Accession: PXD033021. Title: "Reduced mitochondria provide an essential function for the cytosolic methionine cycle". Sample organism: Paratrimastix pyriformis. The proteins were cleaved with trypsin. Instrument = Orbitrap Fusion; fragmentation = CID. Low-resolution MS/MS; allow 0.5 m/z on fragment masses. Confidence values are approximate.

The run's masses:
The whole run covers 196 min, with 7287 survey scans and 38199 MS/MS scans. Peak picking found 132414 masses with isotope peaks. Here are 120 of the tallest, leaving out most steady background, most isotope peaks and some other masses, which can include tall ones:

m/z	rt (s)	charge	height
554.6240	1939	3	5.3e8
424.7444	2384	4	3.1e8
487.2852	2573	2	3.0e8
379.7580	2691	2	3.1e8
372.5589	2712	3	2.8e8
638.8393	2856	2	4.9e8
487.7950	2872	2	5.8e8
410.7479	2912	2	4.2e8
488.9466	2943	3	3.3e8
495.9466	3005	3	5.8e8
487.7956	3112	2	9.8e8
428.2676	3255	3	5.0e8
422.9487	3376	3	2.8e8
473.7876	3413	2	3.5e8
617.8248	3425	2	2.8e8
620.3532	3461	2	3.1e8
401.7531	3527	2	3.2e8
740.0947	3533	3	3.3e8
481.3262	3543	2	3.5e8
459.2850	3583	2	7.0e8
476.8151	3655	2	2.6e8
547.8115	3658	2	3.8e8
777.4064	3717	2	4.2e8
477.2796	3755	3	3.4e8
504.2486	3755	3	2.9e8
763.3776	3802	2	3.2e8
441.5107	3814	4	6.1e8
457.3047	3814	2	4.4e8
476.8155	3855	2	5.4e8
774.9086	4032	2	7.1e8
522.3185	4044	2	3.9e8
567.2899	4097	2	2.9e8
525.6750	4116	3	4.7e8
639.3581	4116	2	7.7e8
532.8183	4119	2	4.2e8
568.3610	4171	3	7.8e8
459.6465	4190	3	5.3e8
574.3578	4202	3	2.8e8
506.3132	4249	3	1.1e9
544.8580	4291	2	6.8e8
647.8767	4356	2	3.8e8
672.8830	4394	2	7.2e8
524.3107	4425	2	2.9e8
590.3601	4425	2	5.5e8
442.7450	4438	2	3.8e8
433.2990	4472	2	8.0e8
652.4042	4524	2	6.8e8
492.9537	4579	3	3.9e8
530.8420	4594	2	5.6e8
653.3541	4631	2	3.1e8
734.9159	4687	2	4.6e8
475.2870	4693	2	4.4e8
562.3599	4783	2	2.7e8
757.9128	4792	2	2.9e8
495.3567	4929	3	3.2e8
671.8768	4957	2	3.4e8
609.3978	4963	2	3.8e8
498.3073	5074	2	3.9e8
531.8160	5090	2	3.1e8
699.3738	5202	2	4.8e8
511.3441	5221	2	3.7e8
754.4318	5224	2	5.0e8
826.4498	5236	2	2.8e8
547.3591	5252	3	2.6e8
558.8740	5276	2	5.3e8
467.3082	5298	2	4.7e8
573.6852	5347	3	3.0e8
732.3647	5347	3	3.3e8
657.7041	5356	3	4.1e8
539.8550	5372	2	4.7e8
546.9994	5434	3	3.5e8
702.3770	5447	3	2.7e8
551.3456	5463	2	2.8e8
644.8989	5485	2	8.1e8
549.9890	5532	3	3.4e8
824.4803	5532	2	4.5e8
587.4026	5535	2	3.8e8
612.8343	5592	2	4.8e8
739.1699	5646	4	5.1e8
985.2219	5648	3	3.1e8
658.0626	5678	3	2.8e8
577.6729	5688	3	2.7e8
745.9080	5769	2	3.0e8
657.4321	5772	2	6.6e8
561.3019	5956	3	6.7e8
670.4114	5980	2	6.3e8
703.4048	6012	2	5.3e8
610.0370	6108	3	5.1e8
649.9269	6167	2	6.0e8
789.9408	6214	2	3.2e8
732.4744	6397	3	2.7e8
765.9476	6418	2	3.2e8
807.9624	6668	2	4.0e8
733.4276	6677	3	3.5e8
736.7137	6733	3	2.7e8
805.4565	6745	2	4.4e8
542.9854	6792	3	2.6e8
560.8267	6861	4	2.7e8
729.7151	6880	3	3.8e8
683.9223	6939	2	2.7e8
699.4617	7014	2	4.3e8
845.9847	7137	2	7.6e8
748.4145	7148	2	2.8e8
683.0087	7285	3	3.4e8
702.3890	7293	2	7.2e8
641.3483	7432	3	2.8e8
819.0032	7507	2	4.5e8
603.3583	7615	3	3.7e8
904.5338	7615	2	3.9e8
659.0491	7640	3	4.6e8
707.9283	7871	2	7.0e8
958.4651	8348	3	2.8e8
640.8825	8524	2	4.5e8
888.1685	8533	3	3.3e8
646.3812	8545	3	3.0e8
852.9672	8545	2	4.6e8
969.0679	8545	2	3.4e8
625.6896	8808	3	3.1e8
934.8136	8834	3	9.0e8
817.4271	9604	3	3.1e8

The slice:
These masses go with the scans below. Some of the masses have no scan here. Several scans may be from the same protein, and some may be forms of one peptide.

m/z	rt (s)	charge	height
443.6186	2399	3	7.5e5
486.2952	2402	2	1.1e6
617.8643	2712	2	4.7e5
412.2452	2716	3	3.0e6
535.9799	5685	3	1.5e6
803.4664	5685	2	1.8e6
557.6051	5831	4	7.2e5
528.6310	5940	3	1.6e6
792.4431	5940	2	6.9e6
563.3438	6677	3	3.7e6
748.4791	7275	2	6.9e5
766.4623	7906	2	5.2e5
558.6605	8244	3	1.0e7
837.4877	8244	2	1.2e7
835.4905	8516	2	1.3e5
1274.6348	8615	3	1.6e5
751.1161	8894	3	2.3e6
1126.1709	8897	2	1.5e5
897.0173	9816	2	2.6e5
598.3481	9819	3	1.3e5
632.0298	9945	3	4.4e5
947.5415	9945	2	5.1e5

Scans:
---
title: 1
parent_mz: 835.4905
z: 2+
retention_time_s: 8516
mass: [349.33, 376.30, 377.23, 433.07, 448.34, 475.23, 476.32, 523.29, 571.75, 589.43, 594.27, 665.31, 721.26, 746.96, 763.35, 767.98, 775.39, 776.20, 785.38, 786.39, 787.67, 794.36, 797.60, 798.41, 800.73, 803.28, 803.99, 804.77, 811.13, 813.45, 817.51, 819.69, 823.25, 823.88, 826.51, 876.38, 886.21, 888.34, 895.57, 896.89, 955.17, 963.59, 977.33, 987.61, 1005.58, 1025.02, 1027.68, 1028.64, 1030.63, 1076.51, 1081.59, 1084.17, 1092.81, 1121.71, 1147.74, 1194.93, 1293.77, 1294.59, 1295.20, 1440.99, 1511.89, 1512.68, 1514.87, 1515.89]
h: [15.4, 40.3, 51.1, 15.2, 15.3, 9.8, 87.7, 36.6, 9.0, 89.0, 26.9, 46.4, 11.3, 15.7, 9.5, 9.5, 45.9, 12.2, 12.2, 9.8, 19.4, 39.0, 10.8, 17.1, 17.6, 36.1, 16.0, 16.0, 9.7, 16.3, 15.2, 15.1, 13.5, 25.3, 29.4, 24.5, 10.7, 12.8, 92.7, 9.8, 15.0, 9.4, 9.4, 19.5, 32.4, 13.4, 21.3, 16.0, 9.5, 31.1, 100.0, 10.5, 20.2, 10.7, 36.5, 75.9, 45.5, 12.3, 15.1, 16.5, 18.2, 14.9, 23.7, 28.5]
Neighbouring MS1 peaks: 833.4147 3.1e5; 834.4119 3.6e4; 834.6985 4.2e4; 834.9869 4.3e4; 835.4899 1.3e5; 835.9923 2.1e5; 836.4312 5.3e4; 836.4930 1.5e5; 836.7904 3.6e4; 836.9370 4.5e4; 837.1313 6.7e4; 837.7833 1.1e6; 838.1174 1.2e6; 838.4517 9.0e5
Peak identities:
ion	m/z
a1	349.33
y1	376.30
b1	377.23
a2 or y6++	448.34
b2	476.32
y2	523.29
b3	589.43
y3	594.27
y4	665.31
b4	775.39
b4 13C	776.20
y5	794.36
precursor-H2O++	826.51
b5	876.38
y6	895.57
b6-H2O	987.61
b6	1005.58
b7	1076.51
y7	1081.59
b8	1147.74
y8	1194.93
y9	1293.77
Likeliest peptide: (+229.16)-FVIWTEAAFK(+229.16), probability 99%
Source protein: 60S ribosomal protein L4-B (PAPYR_3199, A0ABQ8UQ40)

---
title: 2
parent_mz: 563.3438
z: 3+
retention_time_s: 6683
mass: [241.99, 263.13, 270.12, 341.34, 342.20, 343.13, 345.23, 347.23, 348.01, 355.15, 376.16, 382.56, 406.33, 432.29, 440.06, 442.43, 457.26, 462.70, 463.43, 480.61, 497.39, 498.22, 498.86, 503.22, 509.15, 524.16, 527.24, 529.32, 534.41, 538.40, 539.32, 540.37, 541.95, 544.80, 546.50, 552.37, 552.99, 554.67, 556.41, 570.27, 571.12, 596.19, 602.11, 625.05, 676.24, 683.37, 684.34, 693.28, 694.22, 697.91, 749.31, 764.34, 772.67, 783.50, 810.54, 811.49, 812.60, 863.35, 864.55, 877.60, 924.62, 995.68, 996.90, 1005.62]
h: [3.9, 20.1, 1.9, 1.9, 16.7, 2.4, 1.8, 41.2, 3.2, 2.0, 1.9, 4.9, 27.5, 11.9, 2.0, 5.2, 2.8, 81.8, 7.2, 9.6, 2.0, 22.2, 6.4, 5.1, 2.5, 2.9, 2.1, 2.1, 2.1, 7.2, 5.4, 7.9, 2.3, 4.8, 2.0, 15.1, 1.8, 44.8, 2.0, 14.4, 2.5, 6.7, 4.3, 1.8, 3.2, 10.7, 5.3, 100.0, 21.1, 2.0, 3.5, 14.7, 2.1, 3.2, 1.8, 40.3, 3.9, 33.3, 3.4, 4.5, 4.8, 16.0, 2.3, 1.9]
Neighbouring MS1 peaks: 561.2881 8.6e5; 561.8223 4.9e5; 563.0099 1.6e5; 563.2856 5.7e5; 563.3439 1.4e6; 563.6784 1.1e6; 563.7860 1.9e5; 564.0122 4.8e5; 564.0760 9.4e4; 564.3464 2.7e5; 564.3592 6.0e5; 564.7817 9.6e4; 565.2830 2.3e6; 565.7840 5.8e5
Peak identities:
ion	m/z
b4++	342.20
y7++	347.23
y8++	382.56
b5++	406.33
b2	457.26
b6++	462.70
b7++	498.22
y10++	503.22
b3-H2O	552.37
b3	570.27
b3 13C	571.12
y6	596.19
y7-NH3	676.24
b4	683.37
b4 13C	684.34
y7	693.28
y7 13C	694.22
y8	764.34
a5	783.50
b5	811.49
b5 13C	812.60
b6	924.62
b7	995.68
Likeliest peptide: (+229.16)-LNLLQLAPGGHLGR, probability 99%
Source protein: 60S ribosomal protein L4-B (PAPYR_3199, A0ABQ8UQ40)

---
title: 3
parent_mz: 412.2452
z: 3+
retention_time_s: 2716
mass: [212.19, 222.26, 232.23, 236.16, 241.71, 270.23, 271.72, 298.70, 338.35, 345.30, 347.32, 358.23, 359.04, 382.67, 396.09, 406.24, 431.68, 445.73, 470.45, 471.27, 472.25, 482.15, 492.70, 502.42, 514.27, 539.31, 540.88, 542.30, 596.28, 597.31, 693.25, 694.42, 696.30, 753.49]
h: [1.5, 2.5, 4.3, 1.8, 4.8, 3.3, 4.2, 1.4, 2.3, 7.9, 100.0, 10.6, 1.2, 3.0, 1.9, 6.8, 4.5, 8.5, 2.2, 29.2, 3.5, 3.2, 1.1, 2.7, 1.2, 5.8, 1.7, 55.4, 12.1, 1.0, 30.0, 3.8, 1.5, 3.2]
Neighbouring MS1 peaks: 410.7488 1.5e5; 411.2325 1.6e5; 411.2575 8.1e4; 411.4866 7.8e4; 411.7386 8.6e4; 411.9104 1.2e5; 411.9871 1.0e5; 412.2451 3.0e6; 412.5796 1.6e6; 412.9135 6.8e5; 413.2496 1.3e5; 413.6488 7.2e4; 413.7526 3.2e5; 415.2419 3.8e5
Compared with scan 2, this peptide measures about 453.30 Da lighter. Shared peaks include that scan's y6, y7, y7++ and y8++. Shifted by that mass: that scan's b5 to 358.23 (b1 here), b6 to 471.27 (b2 here), b7 to 542.30 (b3 here).
Peak identities:
ion	m/z
y2	232.23
y4++	241.71
y5++	270.23
y3	345.30
y7++	347.32
b1	358.23
b1 13C	359.04
y8++	382.67
b7++	445.73
b2	471.27
b2 13C	472.25
y4	482.15
b8++	502.42
y5	539.31
b3	542.30
y6	596.28
y6 13C	597.31
y7	693.25
y7 13C	694.42
b6	753.49
Likeliest peptide: (+229.16)-QLAPGGHLGR, probability 99%
Source protein: 60S ribosomal protein L4-B (PAPYR_3199, A0ABQ8UQ40)

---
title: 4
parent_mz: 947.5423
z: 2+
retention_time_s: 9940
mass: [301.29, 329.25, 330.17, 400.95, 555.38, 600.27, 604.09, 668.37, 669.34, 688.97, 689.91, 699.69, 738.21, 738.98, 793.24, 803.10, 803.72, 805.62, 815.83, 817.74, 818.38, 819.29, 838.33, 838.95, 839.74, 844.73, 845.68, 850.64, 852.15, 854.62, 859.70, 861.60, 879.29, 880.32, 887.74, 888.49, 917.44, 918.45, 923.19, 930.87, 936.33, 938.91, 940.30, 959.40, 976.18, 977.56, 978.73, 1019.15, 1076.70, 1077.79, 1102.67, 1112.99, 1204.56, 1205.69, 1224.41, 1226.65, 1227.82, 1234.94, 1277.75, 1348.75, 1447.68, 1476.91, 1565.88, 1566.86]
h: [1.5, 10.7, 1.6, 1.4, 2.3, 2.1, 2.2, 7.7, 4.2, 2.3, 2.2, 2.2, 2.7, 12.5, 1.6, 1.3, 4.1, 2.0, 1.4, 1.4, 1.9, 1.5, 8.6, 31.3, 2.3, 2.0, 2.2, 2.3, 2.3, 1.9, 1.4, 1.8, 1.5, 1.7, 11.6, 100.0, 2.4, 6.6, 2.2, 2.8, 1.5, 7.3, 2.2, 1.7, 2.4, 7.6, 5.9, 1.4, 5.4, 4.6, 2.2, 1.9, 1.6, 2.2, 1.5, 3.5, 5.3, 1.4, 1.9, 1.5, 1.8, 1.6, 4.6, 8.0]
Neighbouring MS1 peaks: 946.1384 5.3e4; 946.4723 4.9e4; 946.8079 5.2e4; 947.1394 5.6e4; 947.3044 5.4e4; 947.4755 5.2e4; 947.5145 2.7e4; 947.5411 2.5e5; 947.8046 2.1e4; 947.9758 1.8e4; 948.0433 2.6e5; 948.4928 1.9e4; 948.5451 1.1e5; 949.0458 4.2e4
Peak identities:
ion	m/z
b1	329.25
b3	555.38
b4	668.37
b4 13C	669.34
a6	850.64
y9	917.44
b7	977.56
b7 13C	978.73
b8	1076.70
b8 13C	1077.79
y12	1226.65
y15	1565.88
Likeliest peptide: (+229.16)-VPEIPLVVQDGVEAVT, probability 90%
Source protein: 60S ribosomal protein L4-B (PAPYR_3199, A0ABQ8UQ40)

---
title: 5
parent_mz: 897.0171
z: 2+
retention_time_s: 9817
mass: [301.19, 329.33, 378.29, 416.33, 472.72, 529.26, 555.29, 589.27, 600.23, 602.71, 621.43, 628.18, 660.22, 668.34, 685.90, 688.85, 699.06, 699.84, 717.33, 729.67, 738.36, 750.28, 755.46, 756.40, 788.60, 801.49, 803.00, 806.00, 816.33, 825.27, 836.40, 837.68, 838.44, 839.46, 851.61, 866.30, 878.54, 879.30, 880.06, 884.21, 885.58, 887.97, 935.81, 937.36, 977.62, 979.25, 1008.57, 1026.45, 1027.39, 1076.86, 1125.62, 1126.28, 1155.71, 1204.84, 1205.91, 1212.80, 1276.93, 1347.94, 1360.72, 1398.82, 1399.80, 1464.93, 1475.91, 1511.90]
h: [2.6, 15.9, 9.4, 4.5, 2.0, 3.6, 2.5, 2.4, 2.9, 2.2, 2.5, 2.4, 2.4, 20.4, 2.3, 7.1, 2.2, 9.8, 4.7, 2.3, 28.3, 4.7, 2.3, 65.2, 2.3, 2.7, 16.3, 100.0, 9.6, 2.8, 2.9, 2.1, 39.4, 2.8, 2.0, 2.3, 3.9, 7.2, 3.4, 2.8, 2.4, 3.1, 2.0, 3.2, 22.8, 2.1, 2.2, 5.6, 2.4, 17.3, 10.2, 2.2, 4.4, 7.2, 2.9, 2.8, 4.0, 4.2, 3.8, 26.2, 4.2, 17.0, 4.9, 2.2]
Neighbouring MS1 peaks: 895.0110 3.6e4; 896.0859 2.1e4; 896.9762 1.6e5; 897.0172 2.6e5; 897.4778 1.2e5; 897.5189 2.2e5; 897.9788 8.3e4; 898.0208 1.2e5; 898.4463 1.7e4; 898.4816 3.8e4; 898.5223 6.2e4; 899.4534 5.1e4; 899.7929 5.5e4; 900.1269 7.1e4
Against scan 4, this peptide measures about 101.05 Da lighter. The peaks in common include scan 4's b1, b3, b4, b7 and b8. Moved by the same mass: scan 4's y9 to 816.33 (y8 here), y12 to 1125.62 (y11 here), y15 to 1464.93 (y14 here).
Peak identities:
ion	m/z
b1	329.33
b3	555.29
y6	589.27
b4	668.34
y7	717.33
y8	816.33
b6	878.54
b7	977.62
b8	1076.86
y11	1125.62
b9	1204.84
b9 13C	1205.91
y14	1464.93
b12	1475.91
Likeliest peptide: (+229.16)-VPEIPLVVQDGVEAV, probability 99%
Source protein: 60S ribosomal protein L4-B (PAPYR_3199, A0ABQ8UQ40)

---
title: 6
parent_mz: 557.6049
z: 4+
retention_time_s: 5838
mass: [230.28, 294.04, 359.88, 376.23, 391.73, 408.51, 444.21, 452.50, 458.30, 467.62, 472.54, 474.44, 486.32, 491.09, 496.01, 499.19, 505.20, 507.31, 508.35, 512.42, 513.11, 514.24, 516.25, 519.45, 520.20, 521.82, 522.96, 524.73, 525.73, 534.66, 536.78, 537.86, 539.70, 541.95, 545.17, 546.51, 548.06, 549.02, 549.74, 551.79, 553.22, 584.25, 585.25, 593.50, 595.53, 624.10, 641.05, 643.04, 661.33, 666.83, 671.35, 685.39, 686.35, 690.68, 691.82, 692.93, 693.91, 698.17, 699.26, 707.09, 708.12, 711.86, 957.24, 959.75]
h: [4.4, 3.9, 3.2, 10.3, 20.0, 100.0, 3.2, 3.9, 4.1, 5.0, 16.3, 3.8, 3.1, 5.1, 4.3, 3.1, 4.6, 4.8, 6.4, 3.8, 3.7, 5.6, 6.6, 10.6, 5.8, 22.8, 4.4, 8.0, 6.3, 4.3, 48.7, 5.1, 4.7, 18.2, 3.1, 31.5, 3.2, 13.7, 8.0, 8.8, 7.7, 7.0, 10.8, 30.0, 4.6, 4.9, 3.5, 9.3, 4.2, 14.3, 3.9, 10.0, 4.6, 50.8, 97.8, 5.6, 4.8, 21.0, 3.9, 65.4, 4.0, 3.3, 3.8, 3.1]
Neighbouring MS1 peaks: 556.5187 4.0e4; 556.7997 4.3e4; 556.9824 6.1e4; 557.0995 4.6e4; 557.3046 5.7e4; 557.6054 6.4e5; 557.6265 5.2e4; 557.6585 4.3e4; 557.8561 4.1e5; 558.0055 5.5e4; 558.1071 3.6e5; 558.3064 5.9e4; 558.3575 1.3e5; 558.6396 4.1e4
Peak identities:
ion	m/z
y1	376.23
b3++	408.51
b4++	472.54
b5++	521.82
y6++	593.50
b6++	595.53
y7++	643.04
y8-H2O++	698.17
y8++	707.09
Likeliest peptide: (+229.16)-K(+229.16)LDQVFGTFK(+229.16)K(+229.16), probability 99%
Source protein: 60S ribosomal protein L4-B (PAPYR_3199, A0ABQ8UQ40)

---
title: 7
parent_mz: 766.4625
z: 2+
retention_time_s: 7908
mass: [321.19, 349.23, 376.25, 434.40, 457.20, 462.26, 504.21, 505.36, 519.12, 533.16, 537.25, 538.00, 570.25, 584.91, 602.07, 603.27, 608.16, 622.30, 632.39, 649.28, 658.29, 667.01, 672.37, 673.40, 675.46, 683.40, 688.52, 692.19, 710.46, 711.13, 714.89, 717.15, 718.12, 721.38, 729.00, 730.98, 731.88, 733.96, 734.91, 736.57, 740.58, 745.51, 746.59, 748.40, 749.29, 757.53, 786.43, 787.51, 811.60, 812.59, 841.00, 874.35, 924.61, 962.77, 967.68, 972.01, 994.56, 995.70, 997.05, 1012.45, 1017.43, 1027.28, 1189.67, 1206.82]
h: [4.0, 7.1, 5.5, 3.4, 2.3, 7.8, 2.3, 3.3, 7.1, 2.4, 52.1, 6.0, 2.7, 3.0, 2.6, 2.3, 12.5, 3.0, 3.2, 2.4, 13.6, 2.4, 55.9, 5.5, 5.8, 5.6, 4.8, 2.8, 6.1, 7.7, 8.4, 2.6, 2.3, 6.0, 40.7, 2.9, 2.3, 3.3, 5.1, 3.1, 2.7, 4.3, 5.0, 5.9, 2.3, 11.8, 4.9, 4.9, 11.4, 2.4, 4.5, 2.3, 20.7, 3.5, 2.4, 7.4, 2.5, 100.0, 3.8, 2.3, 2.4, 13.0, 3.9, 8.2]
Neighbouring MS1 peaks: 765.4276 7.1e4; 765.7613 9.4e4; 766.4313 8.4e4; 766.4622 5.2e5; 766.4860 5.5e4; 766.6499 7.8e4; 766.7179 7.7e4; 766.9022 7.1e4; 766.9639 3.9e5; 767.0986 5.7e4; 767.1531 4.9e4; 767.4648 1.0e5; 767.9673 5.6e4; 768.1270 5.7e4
Compared with scan 2, the neutral mass is about 156.10 Da lighter. Shared peaks include scan 2's b2, b3, b4, b5, b6 and b7. Shifted by that mass: scan 2's y7 to 537.25 (y6 here), y8 to 608.16 (y7 here).
Peak identities:
ion	m/z
b2	457.20
y6	537.25
b3	570.25
y7	608.16
b11++	672.37
b4	683.40
y8	721.38
b12++	729.00
precursor-H2O++	757.53
b5	811.60
b5 13C	812.59
b6	924.61
b7	995.70
b10	1206.82
Likeliest peptide: (+229.16)-LNLLQLAPGGHLG, probability 99%
Source protein: 60S ribosomal protein L4-B (PAPYR_3199, A0ABQ8UQ40)

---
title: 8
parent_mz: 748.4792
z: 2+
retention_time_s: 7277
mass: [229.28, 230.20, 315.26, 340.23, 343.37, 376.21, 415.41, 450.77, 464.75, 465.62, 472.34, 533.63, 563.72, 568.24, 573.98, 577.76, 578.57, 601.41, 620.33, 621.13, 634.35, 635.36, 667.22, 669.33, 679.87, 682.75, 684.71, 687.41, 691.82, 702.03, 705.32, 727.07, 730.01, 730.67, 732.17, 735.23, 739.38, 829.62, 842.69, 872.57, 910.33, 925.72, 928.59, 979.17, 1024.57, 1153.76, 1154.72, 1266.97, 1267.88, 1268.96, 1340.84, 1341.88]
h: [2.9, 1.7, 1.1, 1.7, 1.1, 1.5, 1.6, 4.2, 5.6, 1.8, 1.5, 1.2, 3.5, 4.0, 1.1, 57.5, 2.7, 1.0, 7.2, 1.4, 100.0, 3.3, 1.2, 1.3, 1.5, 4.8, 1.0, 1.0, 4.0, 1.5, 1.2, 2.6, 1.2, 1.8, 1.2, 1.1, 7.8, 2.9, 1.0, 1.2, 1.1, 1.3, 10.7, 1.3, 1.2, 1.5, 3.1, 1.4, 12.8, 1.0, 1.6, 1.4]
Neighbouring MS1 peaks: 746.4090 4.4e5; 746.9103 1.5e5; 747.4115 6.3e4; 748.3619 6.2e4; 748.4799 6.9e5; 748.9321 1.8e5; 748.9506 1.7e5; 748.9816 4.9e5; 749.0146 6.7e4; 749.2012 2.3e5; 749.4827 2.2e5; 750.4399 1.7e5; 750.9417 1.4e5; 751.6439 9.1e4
Peak identities:
ion	m/z
y2	229.28
b4++	464.75
y8++ or b6++	577.76
b7++	634.35
precursor-H2O++	739.38
b3	829.62
b4	928.59
b6	1154.72
b7	1267.88
b7 13C	1268.96
Likeliest peptide: (+229.16)-IEK(+229.16)VPEIPL, probability 99%
Source protein: 60S ribosomal protein L4-B (PAPYR_3199, A0ABQ8UQ40)

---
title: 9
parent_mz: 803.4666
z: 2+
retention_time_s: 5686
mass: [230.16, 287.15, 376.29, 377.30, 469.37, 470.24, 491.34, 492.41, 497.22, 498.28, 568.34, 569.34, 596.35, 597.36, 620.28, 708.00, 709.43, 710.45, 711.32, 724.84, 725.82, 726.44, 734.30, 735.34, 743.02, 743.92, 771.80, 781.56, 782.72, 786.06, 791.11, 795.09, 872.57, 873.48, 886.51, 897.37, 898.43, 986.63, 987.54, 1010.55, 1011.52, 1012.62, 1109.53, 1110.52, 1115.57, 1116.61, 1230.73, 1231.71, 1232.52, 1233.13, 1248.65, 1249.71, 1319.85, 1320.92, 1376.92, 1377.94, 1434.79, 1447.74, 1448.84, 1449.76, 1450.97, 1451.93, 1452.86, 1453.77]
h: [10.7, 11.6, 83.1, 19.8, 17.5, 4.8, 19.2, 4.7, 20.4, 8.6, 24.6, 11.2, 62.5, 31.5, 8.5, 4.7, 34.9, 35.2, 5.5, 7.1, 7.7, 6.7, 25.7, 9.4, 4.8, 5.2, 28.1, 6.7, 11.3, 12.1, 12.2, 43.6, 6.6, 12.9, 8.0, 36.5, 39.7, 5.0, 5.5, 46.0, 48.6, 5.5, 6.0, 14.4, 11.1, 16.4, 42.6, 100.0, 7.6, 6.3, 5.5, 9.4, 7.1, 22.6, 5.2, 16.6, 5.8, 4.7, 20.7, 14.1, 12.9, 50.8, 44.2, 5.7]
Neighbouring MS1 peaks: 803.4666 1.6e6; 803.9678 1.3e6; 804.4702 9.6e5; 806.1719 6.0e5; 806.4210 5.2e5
Peak identities:
ion	m/z
b1	287.15
y1	376.29
y1 13C	377.30
a3	469.37
y2	491.34
y2 13C	492.41
b3	497.22
b3 13C	498.28
a4	568.34
b4	596.35
b4 13C	597.36
y3	620.28
b5	709.43
y4	734.30
y4 13C	735.34
b6	872.57
y5	897.37
b7	986.63
y6	1010.55
y7	1109.53
b8	1115.57
b9	1230.73
y9	1319.85
Likeliest peptide: (+229.16)-GPLVIYNEDK(+229.16), probability 99%
Source protein: 60S ribosomal protein L4-B (PAPYR_3199, A0ABQ8UQ40)

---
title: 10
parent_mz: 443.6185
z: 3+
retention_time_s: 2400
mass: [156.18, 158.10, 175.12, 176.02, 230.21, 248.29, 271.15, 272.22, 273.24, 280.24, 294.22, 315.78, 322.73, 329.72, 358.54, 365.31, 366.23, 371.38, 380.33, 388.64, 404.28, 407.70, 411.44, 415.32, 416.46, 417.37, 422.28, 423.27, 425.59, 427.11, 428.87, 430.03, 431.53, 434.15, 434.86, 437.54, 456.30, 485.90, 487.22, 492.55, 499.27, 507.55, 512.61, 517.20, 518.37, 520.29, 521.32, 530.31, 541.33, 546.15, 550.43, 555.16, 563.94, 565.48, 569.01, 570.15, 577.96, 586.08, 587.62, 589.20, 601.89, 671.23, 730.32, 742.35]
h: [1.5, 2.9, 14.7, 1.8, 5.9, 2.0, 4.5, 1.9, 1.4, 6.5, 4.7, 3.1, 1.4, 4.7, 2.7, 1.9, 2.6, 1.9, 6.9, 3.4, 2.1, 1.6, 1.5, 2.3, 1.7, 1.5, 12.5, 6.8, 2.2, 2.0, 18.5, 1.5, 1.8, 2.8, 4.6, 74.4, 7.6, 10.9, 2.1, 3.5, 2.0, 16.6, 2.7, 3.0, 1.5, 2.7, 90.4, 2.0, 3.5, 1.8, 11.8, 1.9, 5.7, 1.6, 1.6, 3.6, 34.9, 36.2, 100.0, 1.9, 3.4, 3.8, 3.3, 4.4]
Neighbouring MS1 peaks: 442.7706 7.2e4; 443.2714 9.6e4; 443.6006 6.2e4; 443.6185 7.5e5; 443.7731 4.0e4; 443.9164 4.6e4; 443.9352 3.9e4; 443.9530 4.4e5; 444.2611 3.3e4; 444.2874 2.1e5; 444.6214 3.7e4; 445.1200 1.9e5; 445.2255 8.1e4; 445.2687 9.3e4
Peak identities:
ion	m/z
y1-NH3	158.10
y1	175.12
y2-NH3	271.15
y4	456.30
b5++	485.90
b6++	521.32
b7++	577.96
b1	587.62
y6	671.23
y7	742.35
Likeliest peptide: (+229.16)-K(+229.16)ATNPAIR, probability 99%
Source protein: 60S ribosomal protein L4-B (PAPYR_3199, A0ABQ8UQ40)

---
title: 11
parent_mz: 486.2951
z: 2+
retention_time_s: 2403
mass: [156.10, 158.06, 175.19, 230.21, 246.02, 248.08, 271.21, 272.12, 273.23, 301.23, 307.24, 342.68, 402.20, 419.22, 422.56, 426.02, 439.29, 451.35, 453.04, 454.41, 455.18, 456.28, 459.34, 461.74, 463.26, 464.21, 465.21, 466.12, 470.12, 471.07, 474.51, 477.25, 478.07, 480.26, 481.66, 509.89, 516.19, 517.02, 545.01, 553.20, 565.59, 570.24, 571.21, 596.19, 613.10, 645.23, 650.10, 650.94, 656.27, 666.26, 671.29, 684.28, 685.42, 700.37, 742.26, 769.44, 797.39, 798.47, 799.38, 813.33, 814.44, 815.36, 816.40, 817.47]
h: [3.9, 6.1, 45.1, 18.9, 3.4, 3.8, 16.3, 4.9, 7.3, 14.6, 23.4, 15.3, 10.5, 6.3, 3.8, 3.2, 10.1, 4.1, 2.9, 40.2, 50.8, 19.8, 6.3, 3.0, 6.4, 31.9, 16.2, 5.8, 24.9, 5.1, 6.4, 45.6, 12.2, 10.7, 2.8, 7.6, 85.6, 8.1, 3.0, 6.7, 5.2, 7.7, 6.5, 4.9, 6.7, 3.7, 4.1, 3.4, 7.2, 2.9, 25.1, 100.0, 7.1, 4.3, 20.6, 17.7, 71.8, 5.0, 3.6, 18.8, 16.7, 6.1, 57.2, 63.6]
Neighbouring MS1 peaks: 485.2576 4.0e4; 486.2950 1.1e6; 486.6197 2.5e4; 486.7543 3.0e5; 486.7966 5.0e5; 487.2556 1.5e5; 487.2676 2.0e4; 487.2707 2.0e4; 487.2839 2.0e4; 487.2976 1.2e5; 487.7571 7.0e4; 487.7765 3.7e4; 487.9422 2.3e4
Peak identities:
ion	m/z
y1-NH3	158.06
y1	175.19
a1	273.23
b1	301.23
b2	402.20
y4-NH3	439.29
precursor-H2O++	477.25
b3	516.19
b3 13C	517.02
y5-NH3	553.20
y5	570.24
b4-NH3	596.19
b5-H2O	666.26
y6	671.29
b5	684.28
b5 13C	685.42
a6	769.44
b6	797.39
b6 13C	798.47
Likeliest peptide: (+229.16)-ATNPAIR, probability 90%
Source protein: 60S ribosomal protein L4-B (PAPYR_3199, A0ABQ8UQ40)

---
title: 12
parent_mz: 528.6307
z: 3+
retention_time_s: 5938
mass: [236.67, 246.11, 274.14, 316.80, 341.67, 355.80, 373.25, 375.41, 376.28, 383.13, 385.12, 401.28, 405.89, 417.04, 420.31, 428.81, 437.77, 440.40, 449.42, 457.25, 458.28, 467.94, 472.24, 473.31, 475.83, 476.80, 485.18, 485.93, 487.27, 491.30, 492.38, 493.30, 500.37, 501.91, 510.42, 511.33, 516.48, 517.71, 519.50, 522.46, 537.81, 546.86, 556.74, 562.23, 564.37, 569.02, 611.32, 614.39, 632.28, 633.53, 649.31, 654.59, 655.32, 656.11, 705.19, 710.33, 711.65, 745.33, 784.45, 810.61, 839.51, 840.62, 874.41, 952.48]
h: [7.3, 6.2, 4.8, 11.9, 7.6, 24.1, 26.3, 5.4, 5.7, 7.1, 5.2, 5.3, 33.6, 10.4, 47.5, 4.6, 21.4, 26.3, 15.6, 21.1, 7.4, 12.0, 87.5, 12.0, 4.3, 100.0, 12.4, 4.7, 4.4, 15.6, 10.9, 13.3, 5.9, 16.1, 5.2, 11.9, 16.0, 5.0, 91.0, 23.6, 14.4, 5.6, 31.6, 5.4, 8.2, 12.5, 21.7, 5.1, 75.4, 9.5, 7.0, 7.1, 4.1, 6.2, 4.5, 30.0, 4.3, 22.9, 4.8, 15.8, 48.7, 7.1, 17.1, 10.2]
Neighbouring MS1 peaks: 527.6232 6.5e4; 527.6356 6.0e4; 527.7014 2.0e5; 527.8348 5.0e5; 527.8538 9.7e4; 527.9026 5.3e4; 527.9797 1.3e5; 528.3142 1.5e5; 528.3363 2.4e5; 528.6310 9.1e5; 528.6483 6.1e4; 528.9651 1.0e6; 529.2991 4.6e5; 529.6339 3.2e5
Peak identities:
ion	m/z
y4++	236.67
y5++	316.80
b5++	355.80
y6++	373.25
b6++	420.31
y7++	437.77
b2	457.25
b2 13C	458.28
b7-H2O++	467.94
y4	472.24
y4 13C	473.31
b7++	476.80
y8++	487.27
b8++	556.74
y10++	564.37
b4	611.32
y5	632.28
b5	710.33
y6	745.33
b6	839.51
b6 13C	840.62
y7	874.41
b7	952.48
Likeliest peptide: (+229.16)-NIPGVELC(+57.02)PVTR, probability 99%
Source protein: 60S ribosomal protein L4-B (PAPYR_3199, A0ABQ8UQ40)

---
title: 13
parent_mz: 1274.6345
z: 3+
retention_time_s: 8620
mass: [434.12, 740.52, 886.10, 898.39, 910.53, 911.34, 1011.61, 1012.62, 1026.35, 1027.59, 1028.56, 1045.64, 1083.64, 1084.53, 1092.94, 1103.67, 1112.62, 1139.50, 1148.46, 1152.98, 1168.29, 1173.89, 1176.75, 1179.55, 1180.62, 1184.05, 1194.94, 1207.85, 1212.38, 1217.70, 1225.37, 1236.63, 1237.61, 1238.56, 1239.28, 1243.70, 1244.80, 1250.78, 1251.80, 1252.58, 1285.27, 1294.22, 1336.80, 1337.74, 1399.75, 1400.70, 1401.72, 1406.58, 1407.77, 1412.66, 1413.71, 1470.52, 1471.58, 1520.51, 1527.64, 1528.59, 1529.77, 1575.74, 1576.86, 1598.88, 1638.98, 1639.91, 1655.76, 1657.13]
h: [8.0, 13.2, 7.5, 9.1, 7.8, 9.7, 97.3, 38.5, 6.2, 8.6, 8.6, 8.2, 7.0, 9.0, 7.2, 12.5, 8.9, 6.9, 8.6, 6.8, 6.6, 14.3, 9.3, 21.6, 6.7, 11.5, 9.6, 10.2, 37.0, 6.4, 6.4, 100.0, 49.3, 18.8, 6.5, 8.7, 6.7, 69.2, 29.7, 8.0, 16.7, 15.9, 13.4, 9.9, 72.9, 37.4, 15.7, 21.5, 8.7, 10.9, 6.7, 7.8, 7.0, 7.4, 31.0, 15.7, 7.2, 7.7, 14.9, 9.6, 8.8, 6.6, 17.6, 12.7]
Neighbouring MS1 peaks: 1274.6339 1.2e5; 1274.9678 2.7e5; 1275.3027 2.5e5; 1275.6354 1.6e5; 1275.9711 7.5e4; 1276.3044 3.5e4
Peak identities:
ion	m/z
b6	740.52
y8	910.53
b9	1011.61
b9 13C	1012.62
b21++	1027.59
y22-H2O++	1083.64
b23-H2O++	1103.67
b23++	1112.62
y10	1139.50
b24++	1148.46
b25++	1176.75
y24++	1194.94
b26++	1212.38
y11	1236.63
y11 13C	1237.61
b12	1250.78
b12 13C	1251.80
y29++	1406.58
y13	1470.52
y13 13C	1471.58
y14	1527.64
y14 13C	1528.59
b16	1638.98
b16 13C	1639.91
y16	1655.76
Likeliest peptide: (+229.16)-GPGISVGTLPAAPSGFTVGSALGAGAYPNDMETDSTAR, probability 90%
Source protein: Uncharacterized protein (PAPYR_3380, A0ABQ8UUF4)

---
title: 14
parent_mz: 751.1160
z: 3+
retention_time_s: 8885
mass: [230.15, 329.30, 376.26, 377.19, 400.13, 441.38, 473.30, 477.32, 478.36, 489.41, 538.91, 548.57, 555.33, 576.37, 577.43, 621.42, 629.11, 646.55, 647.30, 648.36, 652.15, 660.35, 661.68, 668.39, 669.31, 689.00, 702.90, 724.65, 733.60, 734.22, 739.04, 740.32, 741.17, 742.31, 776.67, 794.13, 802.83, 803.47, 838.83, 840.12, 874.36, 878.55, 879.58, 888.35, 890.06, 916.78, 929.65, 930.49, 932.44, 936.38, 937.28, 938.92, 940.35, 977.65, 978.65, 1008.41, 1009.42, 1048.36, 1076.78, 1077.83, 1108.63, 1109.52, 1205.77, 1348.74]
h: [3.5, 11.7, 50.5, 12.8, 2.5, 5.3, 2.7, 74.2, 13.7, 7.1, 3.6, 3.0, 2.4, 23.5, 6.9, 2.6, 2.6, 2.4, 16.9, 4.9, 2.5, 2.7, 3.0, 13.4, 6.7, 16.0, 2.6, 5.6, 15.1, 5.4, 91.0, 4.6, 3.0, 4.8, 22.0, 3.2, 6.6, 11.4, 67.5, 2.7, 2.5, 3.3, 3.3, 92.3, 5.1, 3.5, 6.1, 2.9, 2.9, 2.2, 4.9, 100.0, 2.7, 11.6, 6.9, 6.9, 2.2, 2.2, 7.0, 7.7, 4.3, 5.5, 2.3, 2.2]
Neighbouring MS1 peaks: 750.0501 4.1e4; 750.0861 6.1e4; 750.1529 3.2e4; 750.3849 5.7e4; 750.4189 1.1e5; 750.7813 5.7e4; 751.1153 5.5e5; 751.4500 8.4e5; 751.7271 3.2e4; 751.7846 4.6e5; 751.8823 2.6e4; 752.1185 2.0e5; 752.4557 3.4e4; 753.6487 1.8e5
Compared with scan 4, the neutral mass is about 357.26 Da heavier. Shared peaks include that scan's b1, b3, b4, b7 and b8.
Peak identities:
ion	m/z
b1	329.30
y1	376.26
y1 13C	377.19
y2	477.32
y2 13C	478.36
b8++	538.91
b3	555.33
y3	576.37
y3 13C	577.43
y4	647.30
y4 13C	648.36
b10++	660.35
b4	668.39
b4 13C	669.31
b11++	689.00
y5	776.67
b14++	838.83
b6	878.55
b15++	888.35
b16++	938.92
b7	977.65
b7 13C	978.65
b8	1076.78
Likeliest peptide: (+229.16)-VPEIPLVVQDGVEAVTK(+229.16), probability 99%
Source protein: 60S ribosomal protein L4-B (PAPYR_3199, A0ABQ8UQ40)

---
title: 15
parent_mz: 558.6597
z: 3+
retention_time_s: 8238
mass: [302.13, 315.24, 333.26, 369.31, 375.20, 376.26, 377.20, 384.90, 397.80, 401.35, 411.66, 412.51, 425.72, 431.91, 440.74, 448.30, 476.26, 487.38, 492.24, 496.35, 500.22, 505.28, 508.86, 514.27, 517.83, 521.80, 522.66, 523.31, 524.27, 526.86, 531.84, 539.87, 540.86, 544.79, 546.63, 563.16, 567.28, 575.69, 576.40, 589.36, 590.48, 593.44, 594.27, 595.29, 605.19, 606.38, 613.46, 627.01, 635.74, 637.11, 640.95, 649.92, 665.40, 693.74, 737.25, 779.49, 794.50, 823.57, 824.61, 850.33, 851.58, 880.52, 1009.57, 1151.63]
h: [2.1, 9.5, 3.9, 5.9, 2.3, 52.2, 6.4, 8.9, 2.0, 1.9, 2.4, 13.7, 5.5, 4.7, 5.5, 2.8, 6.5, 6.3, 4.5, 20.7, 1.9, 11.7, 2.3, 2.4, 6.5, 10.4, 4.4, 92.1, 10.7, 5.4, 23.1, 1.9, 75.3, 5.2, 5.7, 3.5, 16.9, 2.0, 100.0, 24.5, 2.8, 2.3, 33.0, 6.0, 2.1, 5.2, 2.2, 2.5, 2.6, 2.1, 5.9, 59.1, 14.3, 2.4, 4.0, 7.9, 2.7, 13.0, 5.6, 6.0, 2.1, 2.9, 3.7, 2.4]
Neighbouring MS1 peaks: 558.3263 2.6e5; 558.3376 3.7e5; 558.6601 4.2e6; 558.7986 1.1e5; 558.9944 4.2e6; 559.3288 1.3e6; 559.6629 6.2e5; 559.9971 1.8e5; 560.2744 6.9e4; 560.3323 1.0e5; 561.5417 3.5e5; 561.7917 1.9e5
Relative to scan 1, the neutral mass is about 3.99 Da heavier. The peaks in common include that scan's b2, b3, y1, y2, y3, y4 and y5. Shifted by that mass: that scan's b4 to 779.49, b5 to 880.52, b6 to 1009.57, b8 to 1151.63.
Peak identities:
ion	m/z
y1	376.26
y5++	397.80
b5++	440.74
b2	476.26
b6-H2O++	496.35
b6++ or y2-H2O	505.28
y2	523.31
y2 13C	524.27
b7-H2O++	531.84
b7++	540.86
b8-H2O++	567.28
b8++	576.40
b3	589.36
b3 13C	590.48
y3	594.27
y3 13C	595.29
y4	665.40
b4	779.49
y5	794.50
b5	880.52
b6	1009.57
b8	1151.63
Likeliest peptide: (+229.16)-FVIW(+3.99)TEAAFK(+229.16), probability 90%
Source protein: 60S ribosomal protein L4-B (PAPYR_3199, A0ABQ8UQ40)

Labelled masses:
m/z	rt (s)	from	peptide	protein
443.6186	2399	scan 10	(+229.16)-K(+229.16)ATNPAIR	60S ribosomal protein L4-B (A0ABQ8UQ40)
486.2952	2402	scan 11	(+229.16)-ATNPAIR	60S ribosomal protein L4-B (A0ABQ8UQ40)
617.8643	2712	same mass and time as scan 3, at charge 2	(+229.16)-QLAPGGHLGR	60S ribosomal protein L4-B (A0ABQ8UQ40)
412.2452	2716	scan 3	(+229.16)-QLAPGGHLGR	60S ribosomal protein L4-B (A0ABQ8UQ40)
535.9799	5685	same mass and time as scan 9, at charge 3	(+229.16)-GPLVIYNEDK(+229.16)	60S ribosomal protein L4-B (A0ABQ8UQ40)
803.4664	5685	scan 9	(+229.16)-GPLVIYNEDK(+229.16)	60S ribosomal protein L4-B (A0ABQ8UQ40)
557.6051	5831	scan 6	(+229.16)-K(+229.16)LDQVFGTFK(+229.16)K(+229.16)	60S ribosomal protein L4-B (A0ABQ8UQ40)
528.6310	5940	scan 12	(+229.16)-NIPGVELC(+57.02)PVTR	60S ribosomal protein L4-B (A0ABQ8UQ40)
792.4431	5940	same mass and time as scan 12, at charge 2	(+229.16)-NIPGVELC(+57.02)PVTR	60S ribosomal protein L4-B (A0ABQ8UQ40)
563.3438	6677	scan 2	(+229.16)-LNLLQLAPGGHLGR	60S ribosomal protein L4-B (A0ABQ8UQ40)
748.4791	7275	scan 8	(+229.16)-IEK(+229.16)VPEIPL	60S ribosomal protein L4-B (A0ABQ8UQ40)
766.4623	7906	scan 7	(+229.16)-LNLLQLAPGGHLG	60S ribosomal protein L4-B (A0ABQ8UQ40)
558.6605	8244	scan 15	(+229.16)-FVIW(+3.99)TEAAFK(+229.16)	60S ribosomal protein L4-B (A0ABQ8UQ40)
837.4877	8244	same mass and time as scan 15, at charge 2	(+229.16)-FVIW(+3.99)TEAAFK(+229.16)	60S ribosomal protein L4-B (A0ABQ8UQ40)
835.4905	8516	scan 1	(+229.16)-FVIWTEAAFK(+229.16)	60S ribosomal protein L4-B (A0ABQ8UQ40)
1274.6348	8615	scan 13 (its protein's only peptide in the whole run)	(+229.16)-GPGISVGTLPAAPSGFTVGSALGAGAYPNDMETDSTAR	Uncharacterized protein (A0ABQ8UUF4) (rests on one peptide)
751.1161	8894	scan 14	(+229.16)-VPEIPLVVQDGVEAVTK(+229.16)	60S ribosomal protein L4-B (A0ABQ8UQ40)
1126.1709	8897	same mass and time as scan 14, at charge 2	(+229.16)-VPEIPLVVQDGVEAVTK(+229.16)	60S ribosomal protein L4-B (A0ABQ8UQ40)
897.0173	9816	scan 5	(+229.16)-VPEIPLVVQDGVEAV	60S ribosomal protein L4-B (A0ABQ8UQ40)
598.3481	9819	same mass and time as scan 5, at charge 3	(+229.16)-VPEIPLVVQDGVEAV	60S ribosomal protein L4-B (A0ABQ8UQ40)
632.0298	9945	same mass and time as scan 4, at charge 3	(+229.16)-VPEIPLVVQDGVEAVT	60S ribosomal protein L4-B (A0ABQ8UQ40)
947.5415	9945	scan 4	(+229.16)-VPEIPLVVQDGVEAVT	60S ribosomal protein L4-B (A0ABQ8UQ40)

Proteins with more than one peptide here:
- Scans 1, 2, 3, 4, 5, 6, 7, 8, 9, 10, 11, 12, 14 and 15: 13 peptides of 60S ribosomal protein L4-B (PAPYR_3199, A0ABQ8UQ40). These scans cover residues 730-749, 792-801, 809-855 and 892-899 of its 936 residues.